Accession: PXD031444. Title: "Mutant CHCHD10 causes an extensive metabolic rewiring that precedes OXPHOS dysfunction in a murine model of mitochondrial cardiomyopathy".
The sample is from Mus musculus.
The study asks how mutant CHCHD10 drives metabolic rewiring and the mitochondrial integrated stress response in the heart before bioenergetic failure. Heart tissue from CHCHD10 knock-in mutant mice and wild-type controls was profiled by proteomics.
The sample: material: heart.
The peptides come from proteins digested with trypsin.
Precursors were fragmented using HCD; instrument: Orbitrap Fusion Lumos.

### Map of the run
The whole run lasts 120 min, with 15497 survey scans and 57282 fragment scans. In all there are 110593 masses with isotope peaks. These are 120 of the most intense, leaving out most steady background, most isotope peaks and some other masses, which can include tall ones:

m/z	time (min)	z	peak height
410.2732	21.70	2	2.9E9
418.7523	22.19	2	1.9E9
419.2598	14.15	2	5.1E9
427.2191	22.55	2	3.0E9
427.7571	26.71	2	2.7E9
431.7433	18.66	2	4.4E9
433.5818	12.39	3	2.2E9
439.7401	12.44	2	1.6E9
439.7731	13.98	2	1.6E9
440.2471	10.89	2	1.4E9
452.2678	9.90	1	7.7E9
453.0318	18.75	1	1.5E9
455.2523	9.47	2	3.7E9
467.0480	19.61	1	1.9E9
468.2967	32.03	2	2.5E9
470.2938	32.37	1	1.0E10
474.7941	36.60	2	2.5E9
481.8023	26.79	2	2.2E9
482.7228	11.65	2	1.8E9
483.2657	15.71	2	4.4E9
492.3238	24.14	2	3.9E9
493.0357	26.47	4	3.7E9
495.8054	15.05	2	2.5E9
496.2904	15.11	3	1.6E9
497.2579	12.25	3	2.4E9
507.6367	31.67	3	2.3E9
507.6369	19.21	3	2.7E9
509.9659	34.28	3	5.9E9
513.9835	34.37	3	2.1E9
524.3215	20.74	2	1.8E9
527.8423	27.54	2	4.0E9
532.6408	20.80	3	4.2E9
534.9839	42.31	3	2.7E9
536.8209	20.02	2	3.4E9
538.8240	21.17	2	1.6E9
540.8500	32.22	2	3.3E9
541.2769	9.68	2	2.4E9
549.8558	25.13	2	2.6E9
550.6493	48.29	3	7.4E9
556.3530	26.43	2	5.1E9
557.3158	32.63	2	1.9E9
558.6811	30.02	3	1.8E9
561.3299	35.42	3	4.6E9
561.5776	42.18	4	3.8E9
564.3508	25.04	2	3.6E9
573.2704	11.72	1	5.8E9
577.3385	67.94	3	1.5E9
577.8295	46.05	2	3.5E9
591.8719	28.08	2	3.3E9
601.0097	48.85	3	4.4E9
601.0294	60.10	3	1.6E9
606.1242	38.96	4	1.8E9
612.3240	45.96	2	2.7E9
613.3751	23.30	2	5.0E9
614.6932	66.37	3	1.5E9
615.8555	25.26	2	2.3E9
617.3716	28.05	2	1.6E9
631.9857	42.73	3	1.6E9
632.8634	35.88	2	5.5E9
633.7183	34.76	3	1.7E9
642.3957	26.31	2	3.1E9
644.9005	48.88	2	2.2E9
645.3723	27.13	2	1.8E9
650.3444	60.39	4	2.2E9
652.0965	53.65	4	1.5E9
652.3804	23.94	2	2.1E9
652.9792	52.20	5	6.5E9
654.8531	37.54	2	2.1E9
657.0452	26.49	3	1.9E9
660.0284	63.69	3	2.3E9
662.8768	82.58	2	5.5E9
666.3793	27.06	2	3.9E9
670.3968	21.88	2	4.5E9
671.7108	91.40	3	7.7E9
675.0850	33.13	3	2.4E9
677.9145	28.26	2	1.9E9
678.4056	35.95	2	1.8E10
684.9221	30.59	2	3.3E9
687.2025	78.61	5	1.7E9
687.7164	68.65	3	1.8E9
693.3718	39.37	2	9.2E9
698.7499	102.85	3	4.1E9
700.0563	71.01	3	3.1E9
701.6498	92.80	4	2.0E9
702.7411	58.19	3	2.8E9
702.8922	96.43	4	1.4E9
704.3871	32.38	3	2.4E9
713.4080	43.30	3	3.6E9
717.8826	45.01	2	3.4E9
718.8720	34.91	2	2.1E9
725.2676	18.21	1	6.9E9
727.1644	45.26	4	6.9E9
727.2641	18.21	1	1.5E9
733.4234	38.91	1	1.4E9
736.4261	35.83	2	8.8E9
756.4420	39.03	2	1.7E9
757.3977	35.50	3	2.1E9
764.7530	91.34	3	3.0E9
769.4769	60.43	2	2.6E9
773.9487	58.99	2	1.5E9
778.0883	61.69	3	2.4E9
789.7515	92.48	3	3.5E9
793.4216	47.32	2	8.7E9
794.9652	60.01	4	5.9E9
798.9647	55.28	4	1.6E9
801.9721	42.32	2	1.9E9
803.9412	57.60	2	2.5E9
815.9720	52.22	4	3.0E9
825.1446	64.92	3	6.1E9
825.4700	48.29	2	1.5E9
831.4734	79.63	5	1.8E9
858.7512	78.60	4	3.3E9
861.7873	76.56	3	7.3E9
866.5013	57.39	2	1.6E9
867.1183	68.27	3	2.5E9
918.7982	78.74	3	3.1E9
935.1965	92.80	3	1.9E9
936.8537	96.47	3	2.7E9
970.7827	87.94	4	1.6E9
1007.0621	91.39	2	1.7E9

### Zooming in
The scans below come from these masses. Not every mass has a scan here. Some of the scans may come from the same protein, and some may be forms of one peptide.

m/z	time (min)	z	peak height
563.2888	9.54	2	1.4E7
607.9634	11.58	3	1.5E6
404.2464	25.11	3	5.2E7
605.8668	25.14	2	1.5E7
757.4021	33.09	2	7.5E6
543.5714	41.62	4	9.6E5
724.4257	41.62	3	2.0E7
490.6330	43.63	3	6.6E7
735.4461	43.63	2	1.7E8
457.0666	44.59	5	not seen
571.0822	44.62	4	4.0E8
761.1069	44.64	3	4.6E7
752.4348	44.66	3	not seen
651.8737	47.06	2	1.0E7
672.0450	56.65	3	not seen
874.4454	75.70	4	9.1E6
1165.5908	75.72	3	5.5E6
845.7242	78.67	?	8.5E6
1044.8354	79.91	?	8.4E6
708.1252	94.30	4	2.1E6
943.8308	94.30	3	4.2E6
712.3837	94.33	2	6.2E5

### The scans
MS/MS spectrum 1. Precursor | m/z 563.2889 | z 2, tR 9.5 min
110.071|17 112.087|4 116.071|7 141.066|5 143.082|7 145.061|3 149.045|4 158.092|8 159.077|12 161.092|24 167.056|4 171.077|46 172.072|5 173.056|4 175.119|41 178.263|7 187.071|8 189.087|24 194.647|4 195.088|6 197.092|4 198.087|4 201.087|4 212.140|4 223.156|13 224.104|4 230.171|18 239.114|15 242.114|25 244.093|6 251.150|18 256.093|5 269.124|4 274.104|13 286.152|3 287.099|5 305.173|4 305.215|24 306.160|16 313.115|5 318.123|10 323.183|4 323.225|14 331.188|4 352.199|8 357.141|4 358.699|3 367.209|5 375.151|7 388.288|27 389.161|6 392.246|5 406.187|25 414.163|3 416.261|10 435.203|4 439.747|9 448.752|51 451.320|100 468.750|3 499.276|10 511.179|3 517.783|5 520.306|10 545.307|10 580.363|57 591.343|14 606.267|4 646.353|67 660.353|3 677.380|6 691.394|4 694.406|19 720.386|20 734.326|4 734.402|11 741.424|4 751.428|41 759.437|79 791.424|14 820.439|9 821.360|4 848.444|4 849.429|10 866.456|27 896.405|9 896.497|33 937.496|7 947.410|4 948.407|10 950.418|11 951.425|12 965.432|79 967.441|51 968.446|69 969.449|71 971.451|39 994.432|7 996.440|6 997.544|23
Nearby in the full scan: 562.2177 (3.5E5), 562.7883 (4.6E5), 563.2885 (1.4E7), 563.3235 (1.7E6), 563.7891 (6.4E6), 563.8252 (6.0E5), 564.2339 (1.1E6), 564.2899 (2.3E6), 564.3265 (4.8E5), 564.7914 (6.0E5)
Top hit: [TMTpro]-SQAEAC[Carbamidomethyl]R 90%
Assigned peaks: 175.119: y1, 406.187: y3, 305.215: whole tag, 720.386: b4, 591.343: b3, 791.424: b5, 318.123: y2-NH3, 520.306: b2, 158.092: y1-NH3, 389.161: y3-NH3, 392.246: b1, 606.267: y5, 112.087: imm R-NH3, 734.326: y6

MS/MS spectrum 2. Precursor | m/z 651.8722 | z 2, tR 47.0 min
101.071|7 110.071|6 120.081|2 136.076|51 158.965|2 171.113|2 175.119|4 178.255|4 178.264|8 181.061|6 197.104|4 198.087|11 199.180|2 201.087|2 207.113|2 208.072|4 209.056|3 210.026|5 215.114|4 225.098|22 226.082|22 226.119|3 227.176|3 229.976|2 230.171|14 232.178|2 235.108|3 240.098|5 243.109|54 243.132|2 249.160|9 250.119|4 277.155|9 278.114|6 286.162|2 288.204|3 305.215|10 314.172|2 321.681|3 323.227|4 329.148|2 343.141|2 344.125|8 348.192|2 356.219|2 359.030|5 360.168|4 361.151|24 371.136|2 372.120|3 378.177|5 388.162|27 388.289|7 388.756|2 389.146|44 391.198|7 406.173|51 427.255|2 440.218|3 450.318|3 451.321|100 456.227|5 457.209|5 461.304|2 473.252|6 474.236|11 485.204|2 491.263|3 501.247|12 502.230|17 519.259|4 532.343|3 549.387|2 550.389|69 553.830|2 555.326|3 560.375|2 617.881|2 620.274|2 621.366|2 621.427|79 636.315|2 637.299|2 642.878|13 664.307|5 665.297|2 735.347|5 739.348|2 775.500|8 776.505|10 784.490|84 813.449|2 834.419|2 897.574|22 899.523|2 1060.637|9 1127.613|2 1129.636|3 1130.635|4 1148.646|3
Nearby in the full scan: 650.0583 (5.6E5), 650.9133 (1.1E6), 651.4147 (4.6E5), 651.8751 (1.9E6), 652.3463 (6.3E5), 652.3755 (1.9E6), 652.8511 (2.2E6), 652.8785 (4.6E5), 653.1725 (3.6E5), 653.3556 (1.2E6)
Top hit: QNYLYAVK[TMTpro] 99%
Assigned peaks: 451.321: y1, 784.490: y4, 621.427: y3, 550.389: y2, 243.109: b2, 136.076: imm Y, 406.173: b3, 389.146: b3-NH3, 388.162: b3-H2O, 226.082: b2-NH3, 897.574: y5, 225.098: b2-H2O, 502.230: b4-NH3, 501.247: b4-H2O, 305.215: whole tag, 277.155: internal YL, 249.160: internal YL-CO, 1060.637: y6, 101.071: a1, 391.198: internal NYL, 278.114: internal NY, 378.177: a3, 664.307: b5-H2O, 735.347: b6-H2O, 519.259: b4, 215.114: a2, 250.119: internal NY-CO, 440.218: internal YLY, 235.108: internal YA, 491.263: a4, 665.297: b5-NH3, 207.113: internal YA-CO, 348.192: internal LYA, 171.113: internal AV, 834.419: b7-H2O

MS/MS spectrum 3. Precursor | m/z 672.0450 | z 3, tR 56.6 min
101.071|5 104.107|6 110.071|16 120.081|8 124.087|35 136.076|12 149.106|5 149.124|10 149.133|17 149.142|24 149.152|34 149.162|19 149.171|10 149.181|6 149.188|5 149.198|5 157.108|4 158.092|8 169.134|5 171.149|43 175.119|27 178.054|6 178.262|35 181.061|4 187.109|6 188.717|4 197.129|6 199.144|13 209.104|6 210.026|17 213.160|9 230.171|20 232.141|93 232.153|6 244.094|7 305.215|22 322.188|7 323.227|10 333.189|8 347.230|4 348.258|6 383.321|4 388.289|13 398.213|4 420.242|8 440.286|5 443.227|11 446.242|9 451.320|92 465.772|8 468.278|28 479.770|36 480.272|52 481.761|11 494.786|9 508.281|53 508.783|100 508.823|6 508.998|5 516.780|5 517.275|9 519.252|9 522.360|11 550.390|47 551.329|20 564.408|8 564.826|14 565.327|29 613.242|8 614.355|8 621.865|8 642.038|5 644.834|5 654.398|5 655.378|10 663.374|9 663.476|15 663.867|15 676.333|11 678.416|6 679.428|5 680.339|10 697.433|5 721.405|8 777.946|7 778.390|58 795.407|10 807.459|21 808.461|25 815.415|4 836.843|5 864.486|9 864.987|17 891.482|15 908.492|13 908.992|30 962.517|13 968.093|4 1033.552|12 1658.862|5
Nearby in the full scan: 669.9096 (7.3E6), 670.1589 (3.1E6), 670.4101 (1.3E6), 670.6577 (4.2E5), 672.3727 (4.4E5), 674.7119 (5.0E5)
Top hit: [TMTpro]-DSGVDIAAGNM[Oxidation]LVK[TMTpro] 99%
Assigned peaks: 451.320: y1, 778.390: b5, 550.390: y2, 305.215: whole tag, 891.482: b6, 663.476: y3, 962.517: b7, 1033.552: b8, 663.374: b4, 420.242: b1

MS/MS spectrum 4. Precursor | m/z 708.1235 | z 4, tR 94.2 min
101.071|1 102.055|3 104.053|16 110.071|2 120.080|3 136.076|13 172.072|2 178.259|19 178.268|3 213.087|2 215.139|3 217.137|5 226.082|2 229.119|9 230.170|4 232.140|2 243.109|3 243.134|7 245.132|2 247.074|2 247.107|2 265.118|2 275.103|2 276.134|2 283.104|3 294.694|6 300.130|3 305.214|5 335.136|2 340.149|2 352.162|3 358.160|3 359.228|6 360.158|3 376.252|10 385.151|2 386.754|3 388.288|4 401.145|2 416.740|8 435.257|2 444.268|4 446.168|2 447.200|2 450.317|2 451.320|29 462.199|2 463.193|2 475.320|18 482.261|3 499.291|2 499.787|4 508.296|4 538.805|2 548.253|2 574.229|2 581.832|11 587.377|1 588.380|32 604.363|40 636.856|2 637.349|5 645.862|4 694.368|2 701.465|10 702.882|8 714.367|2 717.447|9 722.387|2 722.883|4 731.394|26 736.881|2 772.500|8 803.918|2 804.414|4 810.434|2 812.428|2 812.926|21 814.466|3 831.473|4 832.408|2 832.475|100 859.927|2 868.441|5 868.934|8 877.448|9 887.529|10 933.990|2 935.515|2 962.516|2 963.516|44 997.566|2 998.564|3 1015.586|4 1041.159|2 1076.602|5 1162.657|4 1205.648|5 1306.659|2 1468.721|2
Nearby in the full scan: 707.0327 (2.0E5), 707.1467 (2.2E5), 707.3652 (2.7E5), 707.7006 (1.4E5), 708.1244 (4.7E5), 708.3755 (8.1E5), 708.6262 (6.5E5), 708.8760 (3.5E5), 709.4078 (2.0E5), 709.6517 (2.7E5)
Top hit: [TMTpro]-AVELDMLEYGNQFQDALHK[TMTpro] 99%
Assigned peaks: 832.475: b5, 963.516: b6, 604.363: b3, 588.380: y2, 451.320: y1, 731.394: y10²⁺, 812.926: y11²⁺, 475.320: b2, 104.053: imm M, 136.076: imm Y, 581.832: y7²⁺, 701.465: y3, 887.529: y5, 376.252: b1, 717.447: b4, 877.448: y12²⁺, 229.119: internal VE, 868.934: y12-NH3²⁺, 702.882: y9²⁺, 772.500: y4, 243.134: internal EL, 294.694: y2²⁺, 637.349: y8-NH3²⁺, 868.441: y12-H2O²⁺, 1076.602: b7, 305.214: whole tag, 1205.648: b8, 217.137: internal ML-CO, 499.787: y6-NH3²⁺, 722.883: y10-NH3²⁺, 508.296: y6²⁺, 1162.657: y7, 645.862: y8²⁺, 444.268: y5²⁺, 804.414: y11-NH3²⁺, 1015.586: y6, 998.564: y6-NH3, 243.109: internal NQ, 360.158: internal LDM, 358.160: internal ELD, 300.130: internal GNQ, 215.139: internal EL-CO, 120.080: imm F, 814.466: b5-H2O, 386.754: y4²⁺, 102.055: imm E, 694.368: y9-NH3²⁺, 722.387: y10-H2O²⁺, 933.990: y13²⁺, 340.149: internal ELD-H2O, 636.856: y8-H2O²⁺, 245.132: internal ML, 935.515: a6, 110.071: imm H, 335.136: internal YGN, 803.918: y11-H2O²⁺, 276.134: internal QF, 447.200: internal GNQF, 463.193: internal YGNQ, 462.199: internal FQDA, 247.074: internal DM, 172.072: internal GN, 499.291: y6-H2O²⁺, 101.071: imm Q

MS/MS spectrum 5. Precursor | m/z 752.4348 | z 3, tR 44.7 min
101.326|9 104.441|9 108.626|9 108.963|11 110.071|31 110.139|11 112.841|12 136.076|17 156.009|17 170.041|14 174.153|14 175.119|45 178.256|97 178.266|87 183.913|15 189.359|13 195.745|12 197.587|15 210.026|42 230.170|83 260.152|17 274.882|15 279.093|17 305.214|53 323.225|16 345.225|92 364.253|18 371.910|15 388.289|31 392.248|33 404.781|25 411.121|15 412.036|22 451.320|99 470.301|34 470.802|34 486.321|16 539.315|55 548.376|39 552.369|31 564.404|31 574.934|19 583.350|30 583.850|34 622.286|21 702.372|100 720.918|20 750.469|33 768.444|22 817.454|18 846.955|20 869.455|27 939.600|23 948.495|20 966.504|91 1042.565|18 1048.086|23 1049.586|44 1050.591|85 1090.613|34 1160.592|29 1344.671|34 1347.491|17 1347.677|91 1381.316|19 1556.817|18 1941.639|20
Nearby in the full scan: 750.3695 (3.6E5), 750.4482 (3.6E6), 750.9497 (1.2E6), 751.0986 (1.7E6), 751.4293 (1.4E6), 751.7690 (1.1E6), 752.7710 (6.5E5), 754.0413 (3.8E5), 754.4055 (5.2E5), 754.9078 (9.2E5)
Top hit: [TMTpro]-K[TMTpro]AMPEPQDGELK[TMTpro] 90%
Assigned peaks: 451.320: y1, 305.214: whole tag, 470.802: b3²⁺ isotope, 1090.613: y7, 583.850: b5²⁺ isotope, 470.301: b3²⁺, 750.469: y4, 564.404: y2, 583.350: b5²⁺, 404.781: b2²⁺, 939.600: b3

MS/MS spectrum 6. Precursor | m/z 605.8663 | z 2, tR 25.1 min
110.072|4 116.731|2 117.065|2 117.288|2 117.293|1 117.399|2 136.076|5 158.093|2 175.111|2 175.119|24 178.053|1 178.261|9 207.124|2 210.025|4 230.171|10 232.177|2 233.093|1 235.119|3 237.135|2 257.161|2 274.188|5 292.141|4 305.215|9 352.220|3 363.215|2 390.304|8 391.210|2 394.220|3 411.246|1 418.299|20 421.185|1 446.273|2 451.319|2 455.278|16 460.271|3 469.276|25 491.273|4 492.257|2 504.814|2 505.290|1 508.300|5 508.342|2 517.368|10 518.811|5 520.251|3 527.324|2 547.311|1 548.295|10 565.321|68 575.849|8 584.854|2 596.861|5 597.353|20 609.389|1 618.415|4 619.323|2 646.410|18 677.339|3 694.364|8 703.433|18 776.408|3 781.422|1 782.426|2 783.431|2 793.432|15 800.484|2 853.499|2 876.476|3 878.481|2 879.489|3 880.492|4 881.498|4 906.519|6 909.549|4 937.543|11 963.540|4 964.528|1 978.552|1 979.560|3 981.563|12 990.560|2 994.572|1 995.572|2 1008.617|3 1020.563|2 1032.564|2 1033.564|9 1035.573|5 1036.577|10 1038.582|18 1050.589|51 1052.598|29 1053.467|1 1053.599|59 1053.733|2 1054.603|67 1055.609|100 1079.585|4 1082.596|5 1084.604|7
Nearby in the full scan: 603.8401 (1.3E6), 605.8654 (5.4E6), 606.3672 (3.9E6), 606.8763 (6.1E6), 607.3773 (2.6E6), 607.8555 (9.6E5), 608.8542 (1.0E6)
Top hit: [TMTpro]-LVEGPHVR 99%
Assigned peaks: 565.321: y5, 469.276: b6²⁺, 175.119: y1, 597.353: precursor-NH3²⁺, 418.299: b1, 703.433: b4, 646.410: b3, 793.432: y7, 937.543: b6, 548.295: y5-NH3, 517.368: b2, 305.215: whole tag, 390.304: a1, 694.364: y6, 508.300: y4, 518.811: b7²⁺, 596.861: precursor-H2O²⁺, 274.188: y2, 491.273: y4-NH3, 909.549: a6, 110.072: imm H, 292.141: internal GPH, 618.415: a3, 394.220: y3-NH3, 776.408: y7-NH3, 460.271: b6-H2O²⁺, 677.339: y6-NH3, 391.210: internal GPHV, 257.161: y2-NH3, 158.093: y1-NH3, 800.484: b5, 411.246: y3, 421.185: internal EGPH

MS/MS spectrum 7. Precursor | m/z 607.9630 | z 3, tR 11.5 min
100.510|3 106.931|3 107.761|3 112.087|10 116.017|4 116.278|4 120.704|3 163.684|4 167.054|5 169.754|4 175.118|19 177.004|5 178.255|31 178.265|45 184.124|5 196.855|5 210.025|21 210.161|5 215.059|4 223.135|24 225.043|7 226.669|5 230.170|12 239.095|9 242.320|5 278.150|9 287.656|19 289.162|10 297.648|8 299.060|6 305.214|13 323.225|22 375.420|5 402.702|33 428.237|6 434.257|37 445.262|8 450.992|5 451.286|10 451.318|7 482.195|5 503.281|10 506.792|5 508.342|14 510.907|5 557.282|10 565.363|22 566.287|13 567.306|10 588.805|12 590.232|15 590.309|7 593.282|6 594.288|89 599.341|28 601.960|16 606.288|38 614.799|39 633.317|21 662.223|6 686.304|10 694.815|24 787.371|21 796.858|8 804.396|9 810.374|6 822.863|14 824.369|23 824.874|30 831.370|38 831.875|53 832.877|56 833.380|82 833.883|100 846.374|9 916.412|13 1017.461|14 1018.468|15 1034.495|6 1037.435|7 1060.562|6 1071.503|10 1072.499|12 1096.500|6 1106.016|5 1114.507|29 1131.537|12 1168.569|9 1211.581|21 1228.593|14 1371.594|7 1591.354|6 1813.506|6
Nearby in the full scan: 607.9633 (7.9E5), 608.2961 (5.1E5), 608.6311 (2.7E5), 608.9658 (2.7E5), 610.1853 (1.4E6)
Top hit: [TMTpro]-EC[Carbamidomethyl]PPTETEERNR 99%
Assigned peaks: 594.288: b2, 614.799: y10²⁺, 606.288: y10-NH3²⁺, 434.257: b1, 402.702: y6²⁺, 1114.507: y9-NH3, 223.135: y3²⁺, 694.815: y11²⁺, 787.371: y6-NH3, 287.656: y4²⁺, 175.118: y1, 601.960: precursor-H2O³⁺, 1018.468: y8-NH3 isotope, 1228.593: y10, 1017.461: y8-NH3, 566.287: a2, 305.214: whole tag, 916.412: y7-NH3, 1131.537: y9, 686.304: y11-NH3²⁺, 112.087: imm R-NH3, 557.282: y4-NH3, 289.162: y2, 804.396: y6, 445.262: y3, 1371.594: y11-NH3, 428.237: y3-NH3, 1034.495: y8

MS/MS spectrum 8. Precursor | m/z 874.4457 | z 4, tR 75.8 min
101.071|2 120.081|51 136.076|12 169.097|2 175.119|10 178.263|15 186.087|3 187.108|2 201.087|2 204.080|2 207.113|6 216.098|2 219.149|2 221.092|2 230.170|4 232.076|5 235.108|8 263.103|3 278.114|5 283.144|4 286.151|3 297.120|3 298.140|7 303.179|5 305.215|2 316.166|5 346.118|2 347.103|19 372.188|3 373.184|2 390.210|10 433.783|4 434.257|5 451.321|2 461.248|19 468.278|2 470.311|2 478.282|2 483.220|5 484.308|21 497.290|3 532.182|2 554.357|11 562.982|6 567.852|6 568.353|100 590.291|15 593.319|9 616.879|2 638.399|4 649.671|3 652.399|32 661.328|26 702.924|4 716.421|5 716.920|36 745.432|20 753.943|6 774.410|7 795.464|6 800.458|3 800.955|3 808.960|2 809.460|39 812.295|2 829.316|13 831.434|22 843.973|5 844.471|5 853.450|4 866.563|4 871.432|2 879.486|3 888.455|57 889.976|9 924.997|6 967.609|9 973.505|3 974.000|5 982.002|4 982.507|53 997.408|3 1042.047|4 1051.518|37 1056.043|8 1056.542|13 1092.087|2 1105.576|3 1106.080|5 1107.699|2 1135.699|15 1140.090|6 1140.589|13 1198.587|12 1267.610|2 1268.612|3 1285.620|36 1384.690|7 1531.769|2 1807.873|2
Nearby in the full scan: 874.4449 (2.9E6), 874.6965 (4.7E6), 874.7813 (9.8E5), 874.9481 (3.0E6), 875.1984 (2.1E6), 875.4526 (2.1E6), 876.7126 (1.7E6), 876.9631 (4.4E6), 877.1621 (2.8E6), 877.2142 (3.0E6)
Top hit: [TMTpro]-EK[TMTpro]TPAPAEGQC[Carbamidomethyl]ADFVSFYGGLAEASQR 99%
Assigned peaks: 568.353: b5²⁺, 888.455: y9, 982.507: b13²⁺, 120.081: imm F, 809.460: b10²⁺, 1051.518: y10, 1285.620: y12, 716.920: b8²⁺, 652.399: b7²⁺, 661.328: y6, 831.434: y8, 484.308: b3²⁺, 745.432: b9²⁺, 347.103: internal C[Carbamidomethyl]AD, 461.248: y4, 1135.699: b5, 590.291: y5, 1140.589: b16-NH3²⁺, 1056.542: b14²⁺ isotope, 1198.587: y11, 136.076: imm Y, 175.119: y1, 390.210: y3, 967.609: b3, 1056.043: b14²⁺, 235.108: internal SF, 298.140: internal PAE, 774.410: y7, 1384.690: y13, 1140.090: b16-H2O²⁺, 207.113: internal SF-CO, 924.997: b12²⁺, 483.220: internal PAEGQ, 232.076: internal C[Carbamidomethyl]A, 434.257: b1, 278.114: internal YGG, 974.000: b13-NH3²⁺, 303.179: y2, 1106.080: b15²⁺ isotope, 866.563: b2, 433.783: b2²⁺, 800.955: b10-H2O²⁺ isotope, 263.103: internal DF, 186.087: internal GQ, 973.505: b13-H2O²⁺, 800.458: b10-H2O²⁺, 286.151: y2-NH3, 1105.576: b15²⁺, 1268.612: y12-H2O isotope, 169.097: internal PA, 305.215: whole tag, 216.098: internal SQ, 1107.699: a5, 187.108: internal VS, 101.071: imm Q, 201.087: internal AE, 1267.610: y12-H2O, 373.184: y3-NH3, 204.080: internal C[Carbamidomethyl]A-CO, 346.118: internal GQC[Carbamidomethyl], 221.092: internal YG, 616.879: b6²⁺, 1531.769: y14, 871.432: y9-NH3

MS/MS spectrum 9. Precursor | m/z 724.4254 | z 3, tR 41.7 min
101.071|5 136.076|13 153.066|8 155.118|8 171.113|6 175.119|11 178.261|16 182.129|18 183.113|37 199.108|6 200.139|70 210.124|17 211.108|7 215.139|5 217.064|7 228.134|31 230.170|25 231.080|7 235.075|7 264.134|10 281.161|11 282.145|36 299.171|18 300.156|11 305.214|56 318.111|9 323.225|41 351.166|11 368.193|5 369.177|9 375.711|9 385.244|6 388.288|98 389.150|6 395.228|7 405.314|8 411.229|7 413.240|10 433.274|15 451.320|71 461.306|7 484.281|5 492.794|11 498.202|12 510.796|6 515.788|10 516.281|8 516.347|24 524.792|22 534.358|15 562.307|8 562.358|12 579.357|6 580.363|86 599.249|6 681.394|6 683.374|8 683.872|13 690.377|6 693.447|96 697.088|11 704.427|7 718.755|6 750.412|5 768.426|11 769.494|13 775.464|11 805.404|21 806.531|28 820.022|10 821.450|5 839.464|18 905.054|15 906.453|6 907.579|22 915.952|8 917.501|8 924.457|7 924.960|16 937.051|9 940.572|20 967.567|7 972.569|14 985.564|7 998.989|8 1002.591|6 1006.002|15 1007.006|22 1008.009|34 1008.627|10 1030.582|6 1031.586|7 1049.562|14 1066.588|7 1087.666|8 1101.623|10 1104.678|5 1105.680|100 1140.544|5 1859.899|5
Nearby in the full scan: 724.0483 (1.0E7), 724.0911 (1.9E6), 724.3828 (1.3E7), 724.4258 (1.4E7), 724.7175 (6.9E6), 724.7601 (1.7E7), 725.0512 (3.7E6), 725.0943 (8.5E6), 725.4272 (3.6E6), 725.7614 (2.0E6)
Top hit: QVASM[Oxidation]TK[TMTpro]PTTIIEK[TMTpro] 99%
Assigned peaks: 1105.680: y7, 693.447: y3, 580.363: y2, 451.320: y1, 200.139: a2, 305.214: whole tag, 282.145: b3-NH3, 228.134: b2, 806.531: y4, 516.347: internal TK[TMTpro]-H2O, 907.579: y5, 524.792: b7-H2O²⁺, 940.572: y12-CH4SO²⁺, 299.171: b3, 210.124: b2-H2O, 534.358: internal TK[TMTpro], 905.054: y11-CH4SO²⁺, 972.569: y12²⁺, 1049.562: b7-NH3, 769.494: y8²⁺, 562.358: y2-H2O, 281.161: b3-H2O, 300.156: internal PTT, 768.426: internal SM[Oxidation]TK[TMTpro], 820.022: y9²⁺, 1008.627: y6, 413.240: internal PTTI, 937.051: y11²⁺, 369.177: b4-NH3, 1087.666: y7-H2O, 683.374: b10²⁺, 217.064: internal SM[Oxidation]-H2O, 1066.588: b7, 211.108: b2-NH3, 235.075: internal SM[Oxidation], 718.755: precursor-NH3³⁺, 681.394: internal M[Oxidation]TK[TMTpro], 199.108: internal PT, 1002.591: b7-CH4SO, 171.113: internal VA, 101.071: a1, 368.193: b4-H2O, 215.139: internal TI

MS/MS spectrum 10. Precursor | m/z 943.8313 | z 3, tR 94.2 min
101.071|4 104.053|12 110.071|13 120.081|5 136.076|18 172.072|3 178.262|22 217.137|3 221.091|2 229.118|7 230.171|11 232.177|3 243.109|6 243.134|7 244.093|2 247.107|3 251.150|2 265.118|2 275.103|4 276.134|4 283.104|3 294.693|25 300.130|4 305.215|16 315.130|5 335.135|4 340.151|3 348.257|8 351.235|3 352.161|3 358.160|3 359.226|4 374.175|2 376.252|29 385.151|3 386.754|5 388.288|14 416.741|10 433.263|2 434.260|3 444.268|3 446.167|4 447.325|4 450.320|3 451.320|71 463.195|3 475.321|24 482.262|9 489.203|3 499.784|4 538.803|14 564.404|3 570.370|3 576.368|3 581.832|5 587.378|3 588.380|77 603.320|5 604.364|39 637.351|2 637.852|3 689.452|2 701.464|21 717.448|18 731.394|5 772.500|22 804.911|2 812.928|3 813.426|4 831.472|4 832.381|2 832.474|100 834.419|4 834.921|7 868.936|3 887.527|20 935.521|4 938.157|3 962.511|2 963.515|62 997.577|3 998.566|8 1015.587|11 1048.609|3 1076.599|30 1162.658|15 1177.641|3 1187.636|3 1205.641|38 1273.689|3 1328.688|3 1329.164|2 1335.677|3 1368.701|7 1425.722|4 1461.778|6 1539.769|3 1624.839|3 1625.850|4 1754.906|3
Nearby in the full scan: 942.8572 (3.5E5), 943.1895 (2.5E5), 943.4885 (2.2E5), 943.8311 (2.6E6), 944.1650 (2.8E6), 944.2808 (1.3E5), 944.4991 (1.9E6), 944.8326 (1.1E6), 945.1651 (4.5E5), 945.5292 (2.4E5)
Same neutral mass as scan 4, in a different charge state and at about the same time. Recurring here: that scan's y4²⁺, y5, y5²⁺, y6, y7, y7²⁺, y10²⁺ and y11²⁺.
Top hit: [TMTpro]-AVELDMLEYGNQFQDALHK[TMTpro] 99%
Assigned peaks: 832.474: b5, 588.380: y2, 451.320: y1, 963.515: b6, 604.364: b3, 1205.641: b8, 1076.599: b7, 376.252: b1, 294.693: y2²⁺, 475.321: b2, 772.500: y4, 701.464: y3, 887.527: y5, 136.076: imm Y, 717.448: b4, 305.215: whole tag, 1162.658: y7, 110.071: imm H, 104.053: imm M, 1015.587: y6, 998.566: y6-NH3, 348.257: a1, 229.118: internal VE, 1368.701: b9, 243.134: internal EL, 243.109: internal NQ, 1461.778: y10, 581.832: y7²⁺, 731.394: y10²⁺, 386.754: y4²⁺, 315.130: internal QDA, 120.081: imm F, 935.521: a6, 499.784: y6-NH3²⁺, 276.134: internal QF, 335.135: internal YGN, 101.071: imm Q, 300.130: internal GNQ, 1625.850: y11 isotope, 813.426: y11²⁺ isotope, 447.325: a2, 1425.722: b10, 570.370: y2-H2O, 463.195: internal YGNQ, 1273.689: y8-NH3, 1539.769: b11, 351.235: y3²⁺, 1048.609: a7, 576.368: a3, 358.160: internal ELD, 997.577: y6-H2O, 812.928: y11²⁺, 444.268: y5²⁺, 938.157: precursor-NH3³⁺, 340.151: internal ELD-H2O, 1177.641: a8, 1187.636: b8-H2O, 172.072: internal GN, 868.936: y12-NH3²⁺, 489.203: internal ELDM, 637.852: y8-NH3²⁺ isotope, 1624.839: y11, 251.150: internal LH, 637.351: y8-NH3²⁺, 689.452: a4, 221.091: internal YG, 374.175: internal MLE, 244.093: internal QD

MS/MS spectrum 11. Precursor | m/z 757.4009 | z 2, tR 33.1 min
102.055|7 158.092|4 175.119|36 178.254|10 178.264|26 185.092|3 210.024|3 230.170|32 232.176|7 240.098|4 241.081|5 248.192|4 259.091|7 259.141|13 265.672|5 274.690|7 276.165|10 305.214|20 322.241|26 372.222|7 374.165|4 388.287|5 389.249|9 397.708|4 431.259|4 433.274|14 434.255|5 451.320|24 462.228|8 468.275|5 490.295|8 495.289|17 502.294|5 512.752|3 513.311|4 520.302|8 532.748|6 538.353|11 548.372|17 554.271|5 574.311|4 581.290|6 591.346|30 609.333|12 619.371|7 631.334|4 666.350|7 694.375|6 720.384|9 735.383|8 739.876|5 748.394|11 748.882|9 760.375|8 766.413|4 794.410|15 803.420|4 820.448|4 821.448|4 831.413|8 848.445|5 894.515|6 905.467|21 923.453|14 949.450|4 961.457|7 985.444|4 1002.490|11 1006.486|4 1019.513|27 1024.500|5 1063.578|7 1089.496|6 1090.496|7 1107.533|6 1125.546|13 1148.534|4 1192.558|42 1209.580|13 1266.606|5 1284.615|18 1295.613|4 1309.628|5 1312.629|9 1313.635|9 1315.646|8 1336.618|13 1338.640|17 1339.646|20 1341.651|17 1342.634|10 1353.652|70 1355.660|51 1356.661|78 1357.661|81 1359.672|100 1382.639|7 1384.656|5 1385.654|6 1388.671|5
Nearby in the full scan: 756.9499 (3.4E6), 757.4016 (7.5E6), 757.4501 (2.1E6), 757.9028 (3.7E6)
Top hit: [TMTpro]-W[Trp->Kynurenin]NGQETTLTR 90%
Assigned peaks: 175.119: y1, 591.346: y5, 1019.513: y9, 905.467: y8, 305.214: whole tag, 495.289: b1, 794.410: b4, 923.453: b5, 1125.546: b7, 259.141: y2-NH3, 609.333: b2, 748.394: precursor-H2O²⁺, 1002.490: y9-NH3, 276.165: y2, 720.384: y6, 748.882: precursor-NH3²⁺, 389.249: y3, 831.413: y7-NH3, 490.295: y4, 372.222: y3-NH3, 666.350: b3, 102.055: imm E, 1107.533: b7-H2O, 1024.500: b6, 848.445: y7, 766.413: a4, 158.092: y1-NH3, 574.311: y5-NH3, 1006.486: b6-H2O

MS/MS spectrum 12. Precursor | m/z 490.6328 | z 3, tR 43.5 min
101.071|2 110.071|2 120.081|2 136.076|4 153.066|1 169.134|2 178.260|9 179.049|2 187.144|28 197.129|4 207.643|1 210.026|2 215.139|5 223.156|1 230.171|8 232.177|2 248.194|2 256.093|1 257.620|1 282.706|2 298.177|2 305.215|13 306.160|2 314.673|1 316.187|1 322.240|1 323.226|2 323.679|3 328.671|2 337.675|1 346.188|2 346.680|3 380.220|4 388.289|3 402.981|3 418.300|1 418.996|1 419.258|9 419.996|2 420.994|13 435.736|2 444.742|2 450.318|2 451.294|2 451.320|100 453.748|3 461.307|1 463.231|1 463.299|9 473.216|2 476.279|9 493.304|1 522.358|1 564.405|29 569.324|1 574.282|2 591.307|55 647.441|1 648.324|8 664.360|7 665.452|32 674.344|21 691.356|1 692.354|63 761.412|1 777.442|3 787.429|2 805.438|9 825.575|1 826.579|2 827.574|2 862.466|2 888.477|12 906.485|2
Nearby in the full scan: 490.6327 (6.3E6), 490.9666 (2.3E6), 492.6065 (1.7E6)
Top hit: [TMTpro]-NGDTITIK[TMTpro] 99%
Assigned peaks: 451.320: y1, 692.354: b4, 591.307: b3, 665.452: y3, 564.405: y2, 187.144: internal TI-CO, 674.344: b4-H2O, 305.215: whole tag, 888.477: b6-H2O, 476.279: b2, 805.438: b5, 419.258: b1, 664.360: a4, 215.139: internal TI, 197.129: internal TI-H2O, 777.442: a5, 906.485: b6, 298.177: internal TIT-H2O, 574.282: b3-NH3, 282.706: y2²⁺, 787.429: b5-H2O, 316.187: internal TIT, 647.441: y3-H2O

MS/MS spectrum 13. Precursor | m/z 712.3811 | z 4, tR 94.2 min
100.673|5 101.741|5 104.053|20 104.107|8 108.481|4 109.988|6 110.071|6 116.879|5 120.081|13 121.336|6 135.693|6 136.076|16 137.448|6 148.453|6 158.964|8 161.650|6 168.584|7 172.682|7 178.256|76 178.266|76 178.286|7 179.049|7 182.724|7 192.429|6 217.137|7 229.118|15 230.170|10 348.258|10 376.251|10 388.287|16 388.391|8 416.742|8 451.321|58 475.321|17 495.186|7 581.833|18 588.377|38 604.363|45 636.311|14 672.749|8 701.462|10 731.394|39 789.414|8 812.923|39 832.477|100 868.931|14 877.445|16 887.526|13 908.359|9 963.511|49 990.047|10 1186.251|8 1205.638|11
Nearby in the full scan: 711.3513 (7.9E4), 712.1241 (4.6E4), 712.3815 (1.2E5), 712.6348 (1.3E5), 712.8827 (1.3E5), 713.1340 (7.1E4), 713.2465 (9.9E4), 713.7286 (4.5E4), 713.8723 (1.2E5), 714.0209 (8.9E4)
Top hit: [TMTpro]-AVELDM[Oxidation]LEYGNQFQDALHK[TMTpro] selected as M+1 90%
Assigned peaks: 832.477: b5, 451.321: y1, 604.363: b3, 812.923: y11²⁺, 731.394: y10²⁺, 588.377: y2, 104.053: imm M, 581.833: y7²⁺, 475.321: b2, 877.445: y12²⁺, 136.076: imm Y, 229.118: internal VE, 868.931: y12-NH3²⁺, 120.081: imm F, 887.526: y5, 376.251: b1, 701.462: y3, 348.258: a1, 110.071: imm H

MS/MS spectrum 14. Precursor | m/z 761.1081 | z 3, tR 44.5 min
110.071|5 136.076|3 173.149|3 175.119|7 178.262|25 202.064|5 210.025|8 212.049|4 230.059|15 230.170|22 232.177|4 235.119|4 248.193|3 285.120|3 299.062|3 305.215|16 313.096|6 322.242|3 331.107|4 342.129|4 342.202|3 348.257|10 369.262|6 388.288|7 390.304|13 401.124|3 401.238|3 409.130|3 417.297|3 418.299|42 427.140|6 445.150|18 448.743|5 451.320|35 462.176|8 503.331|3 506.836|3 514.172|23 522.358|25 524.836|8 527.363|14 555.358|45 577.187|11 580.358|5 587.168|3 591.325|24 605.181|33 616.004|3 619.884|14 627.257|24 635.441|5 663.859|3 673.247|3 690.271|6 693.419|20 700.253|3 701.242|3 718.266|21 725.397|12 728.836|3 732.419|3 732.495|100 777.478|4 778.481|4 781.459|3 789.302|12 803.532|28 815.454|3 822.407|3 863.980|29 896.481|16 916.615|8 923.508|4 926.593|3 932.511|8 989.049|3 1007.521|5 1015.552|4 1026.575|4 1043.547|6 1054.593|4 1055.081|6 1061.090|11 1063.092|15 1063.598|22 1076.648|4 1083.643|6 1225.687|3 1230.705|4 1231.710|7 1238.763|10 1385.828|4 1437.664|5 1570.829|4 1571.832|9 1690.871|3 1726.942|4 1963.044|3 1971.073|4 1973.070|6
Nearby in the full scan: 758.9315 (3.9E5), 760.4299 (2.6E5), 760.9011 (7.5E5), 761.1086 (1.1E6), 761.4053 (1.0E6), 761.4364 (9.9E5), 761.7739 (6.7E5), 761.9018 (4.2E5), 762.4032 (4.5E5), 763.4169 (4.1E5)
Top hit: [TMTpro]-LHPEDFPEK[TMTpro]EK[TMTpro] 99%
Assigned peaks: 555.358: b2, 418.299: b1, 451.320: y1, 863.980: y9²⁺, 693.419: y6²⁺, 896.481: b5, 305.215: whole tag, 619.884: y5²⁺, 527.363: a2, 390.304: a1, 1238.763: y5, 932.511: y10²⁺, 1043.547: b6, 448.743: b5²⁺, 580.358: y2, 110.071: imm H, 1015.552: a6, 1385.828: y6, 923.508: y10-H2O²⁺, 342.129: internal PED, 1726.942: y9, 781.459: b4, 506.836: y3²⁺, 815.454: y8²⁺

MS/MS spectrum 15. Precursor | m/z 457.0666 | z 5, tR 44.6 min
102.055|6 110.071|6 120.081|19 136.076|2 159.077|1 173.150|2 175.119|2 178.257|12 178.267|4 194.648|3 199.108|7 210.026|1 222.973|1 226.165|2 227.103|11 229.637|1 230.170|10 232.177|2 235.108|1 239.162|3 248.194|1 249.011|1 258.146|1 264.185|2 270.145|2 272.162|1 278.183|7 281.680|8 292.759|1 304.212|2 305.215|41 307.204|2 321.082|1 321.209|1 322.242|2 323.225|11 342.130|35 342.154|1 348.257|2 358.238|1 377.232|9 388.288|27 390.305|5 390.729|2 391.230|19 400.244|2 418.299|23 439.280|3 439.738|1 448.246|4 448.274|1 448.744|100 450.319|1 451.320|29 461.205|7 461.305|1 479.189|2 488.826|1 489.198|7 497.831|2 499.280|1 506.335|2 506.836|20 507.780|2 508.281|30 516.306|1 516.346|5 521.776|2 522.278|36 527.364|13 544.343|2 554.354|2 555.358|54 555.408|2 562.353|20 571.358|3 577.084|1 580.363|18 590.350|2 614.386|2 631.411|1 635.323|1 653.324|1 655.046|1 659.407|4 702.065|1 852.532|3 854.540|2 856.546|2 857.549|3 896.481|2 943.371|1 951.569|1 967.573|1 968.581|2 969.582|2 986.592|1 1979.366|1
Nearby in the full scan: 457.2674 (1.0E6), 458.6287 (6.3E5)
The same neutral mass as scan 14, in a different charge state and at about the same time. Recurring here: scan 14's b1, b2, b5, b5²⁺, y1, y2 and y3²⁺.
Top hit: [TMTpro]-LHPEDFPEK[TMTpro]EK[TMTpro] 99%
Assigned peaks: 448.744: b5²⁺, 555.358: b2, 305.215: whole tag, 522.278: b6²⁺, 342.130: internal PED, 451.320: y1, 418.299: b1, 506.836: y3²⁺, 562.353: y2-H2O, 120.081: imm F, 391.230: b4²⁺, 580.363: y2, 527.364: a2, 227.103: internal PE, 281.680: y2-H2O²⁺, 278.183: b2²⁺, 199.108: internal PE-CO, 489.198: internal PEDF, 110.071: imm H, 102.055: imm E, 390.305: a1, 659.407: internal PEK[TMTpro], 571.358: y4²⁺, 896.481: b5, 226.165: y1²⁺, 497.831: y3-H2O²⁺, 479.189: internal HPED, 439.738: b5-H2O²⁺, 635.323: b8²⁺

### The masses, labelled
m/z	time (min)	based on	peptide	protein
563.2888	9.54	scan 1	[TMTpro]-SQAEAC[Carbamidomethyl]R	Gart
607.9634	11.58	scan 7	[TMTpro]-EC[Carbamidomethyl]PPTETEERNR	Mlycd
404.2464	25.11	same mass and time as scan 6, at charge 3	[TMTpro]-LVEGPHVR	Mlycd
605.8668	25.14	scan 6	[TMTpro]-LVEGPHVR	Mlycd
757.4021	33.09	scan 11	[TMTpro]-W[Trp->Kynurenin]NGQETTLTR	Fabp3
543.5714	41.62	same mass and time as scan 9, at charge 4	QVASM[Oxidation]TK[TMTpro]PTTIIEK[TMTpro]	Fabp3
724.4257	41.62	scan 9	QVASM[Oxidation]TK[TMTpro]PTTIIEK[TMTpro]	Fabp3
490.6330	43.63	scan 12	[TMTpro]-NGDTITIK[TMTpro]	Fabp3
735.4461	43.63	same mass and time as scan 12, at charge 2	[TMTpro]-NGDTITIK[TMTpro]	Fabp3
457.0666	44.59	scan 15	[TMTpro]-LHPEDFPEK[TMTpro]EK[TMTpro]	Ndufc2
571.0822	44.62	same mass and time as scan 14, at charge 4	[TMTpro]-LHPEDFPEK[TMTpro]EK[TMTpro]	Ndufc2
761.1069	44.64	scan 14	[TMTpro]-LHPEDFPEK[TMTpro]EK[TMTpro]	Ndufc2
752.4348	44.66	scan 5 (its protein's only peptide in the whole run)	[TMTpro]-K[TMTpro]AMPEPQDGELK[TMTpro]	Vat1l (rests on one peptide)
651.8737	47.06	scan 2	QNYLYAVK[TMTpro]	Ndufc2
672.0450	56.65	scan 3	[TMTpro]-DSGVDIAAGNM[Oxidation]LVK[TMTpro]	Gart
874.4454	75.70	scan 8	[TMTpro]-EK[TMTpro]TPAPAEGQC[Carbamidomethyl]ADFVSFYGGLAEASQR	Mlycd
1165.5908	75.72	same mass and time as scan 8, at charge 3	[TMTpro]-EK[TMTpro]TPAPAEGQC[Carbamidomethyl]ADFVSFYGGLAEASQR	Mlycd
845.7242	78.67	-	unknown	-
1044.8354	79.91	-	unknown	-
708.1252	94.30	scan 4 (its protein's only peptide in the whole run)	[TMTpro]-AVELDMLEYGNQFQDALHK[TMTpro]	Glrx2 (rests on one peptide)
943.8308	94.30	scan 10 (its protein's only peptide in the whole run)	[TMTpro]-AVELDMLEYGNQFQDALHK[TMTpro]	Glrx2 (rests on one peptide)
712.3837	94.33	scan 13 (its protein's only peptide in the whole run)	[TMTpro]-AVELDM[Oxidation]LEYGNQFQDALHK[TMTpro] selected as M+1	Glrx2 (rests on one peptide)

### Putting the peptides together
- Scans 1 and 3: 2 peptides of Trifunctional purine biosynthetic protein adenosine-3 (Gart, Q64737). These scans cover residues 163-169 and 439-452 of its 1010 residues.
- Scans 2, 14 and 15: 2 peptides of NADH dehydrogenase [ubiquinone] 1 subunit C2 (Ndufc2, Q9CQ54). These scans cover residues 79-86 and 96-106 of its 120 residues.
- Scans 6, 7 and 8: 3 peptides of Malonyl-CoA decarboxylase, mitochondrial (Mlycd, Q99J39). These scans cover residues 57-83, 168-175 and 270-281 of its 492 residues.
- Scans 9, 11 and 12: 3 peptides of Fatty acid-binding protein, heart (Fabp3, P11404). These scans cover residues 32-53 and 98-107 of its 133 residues.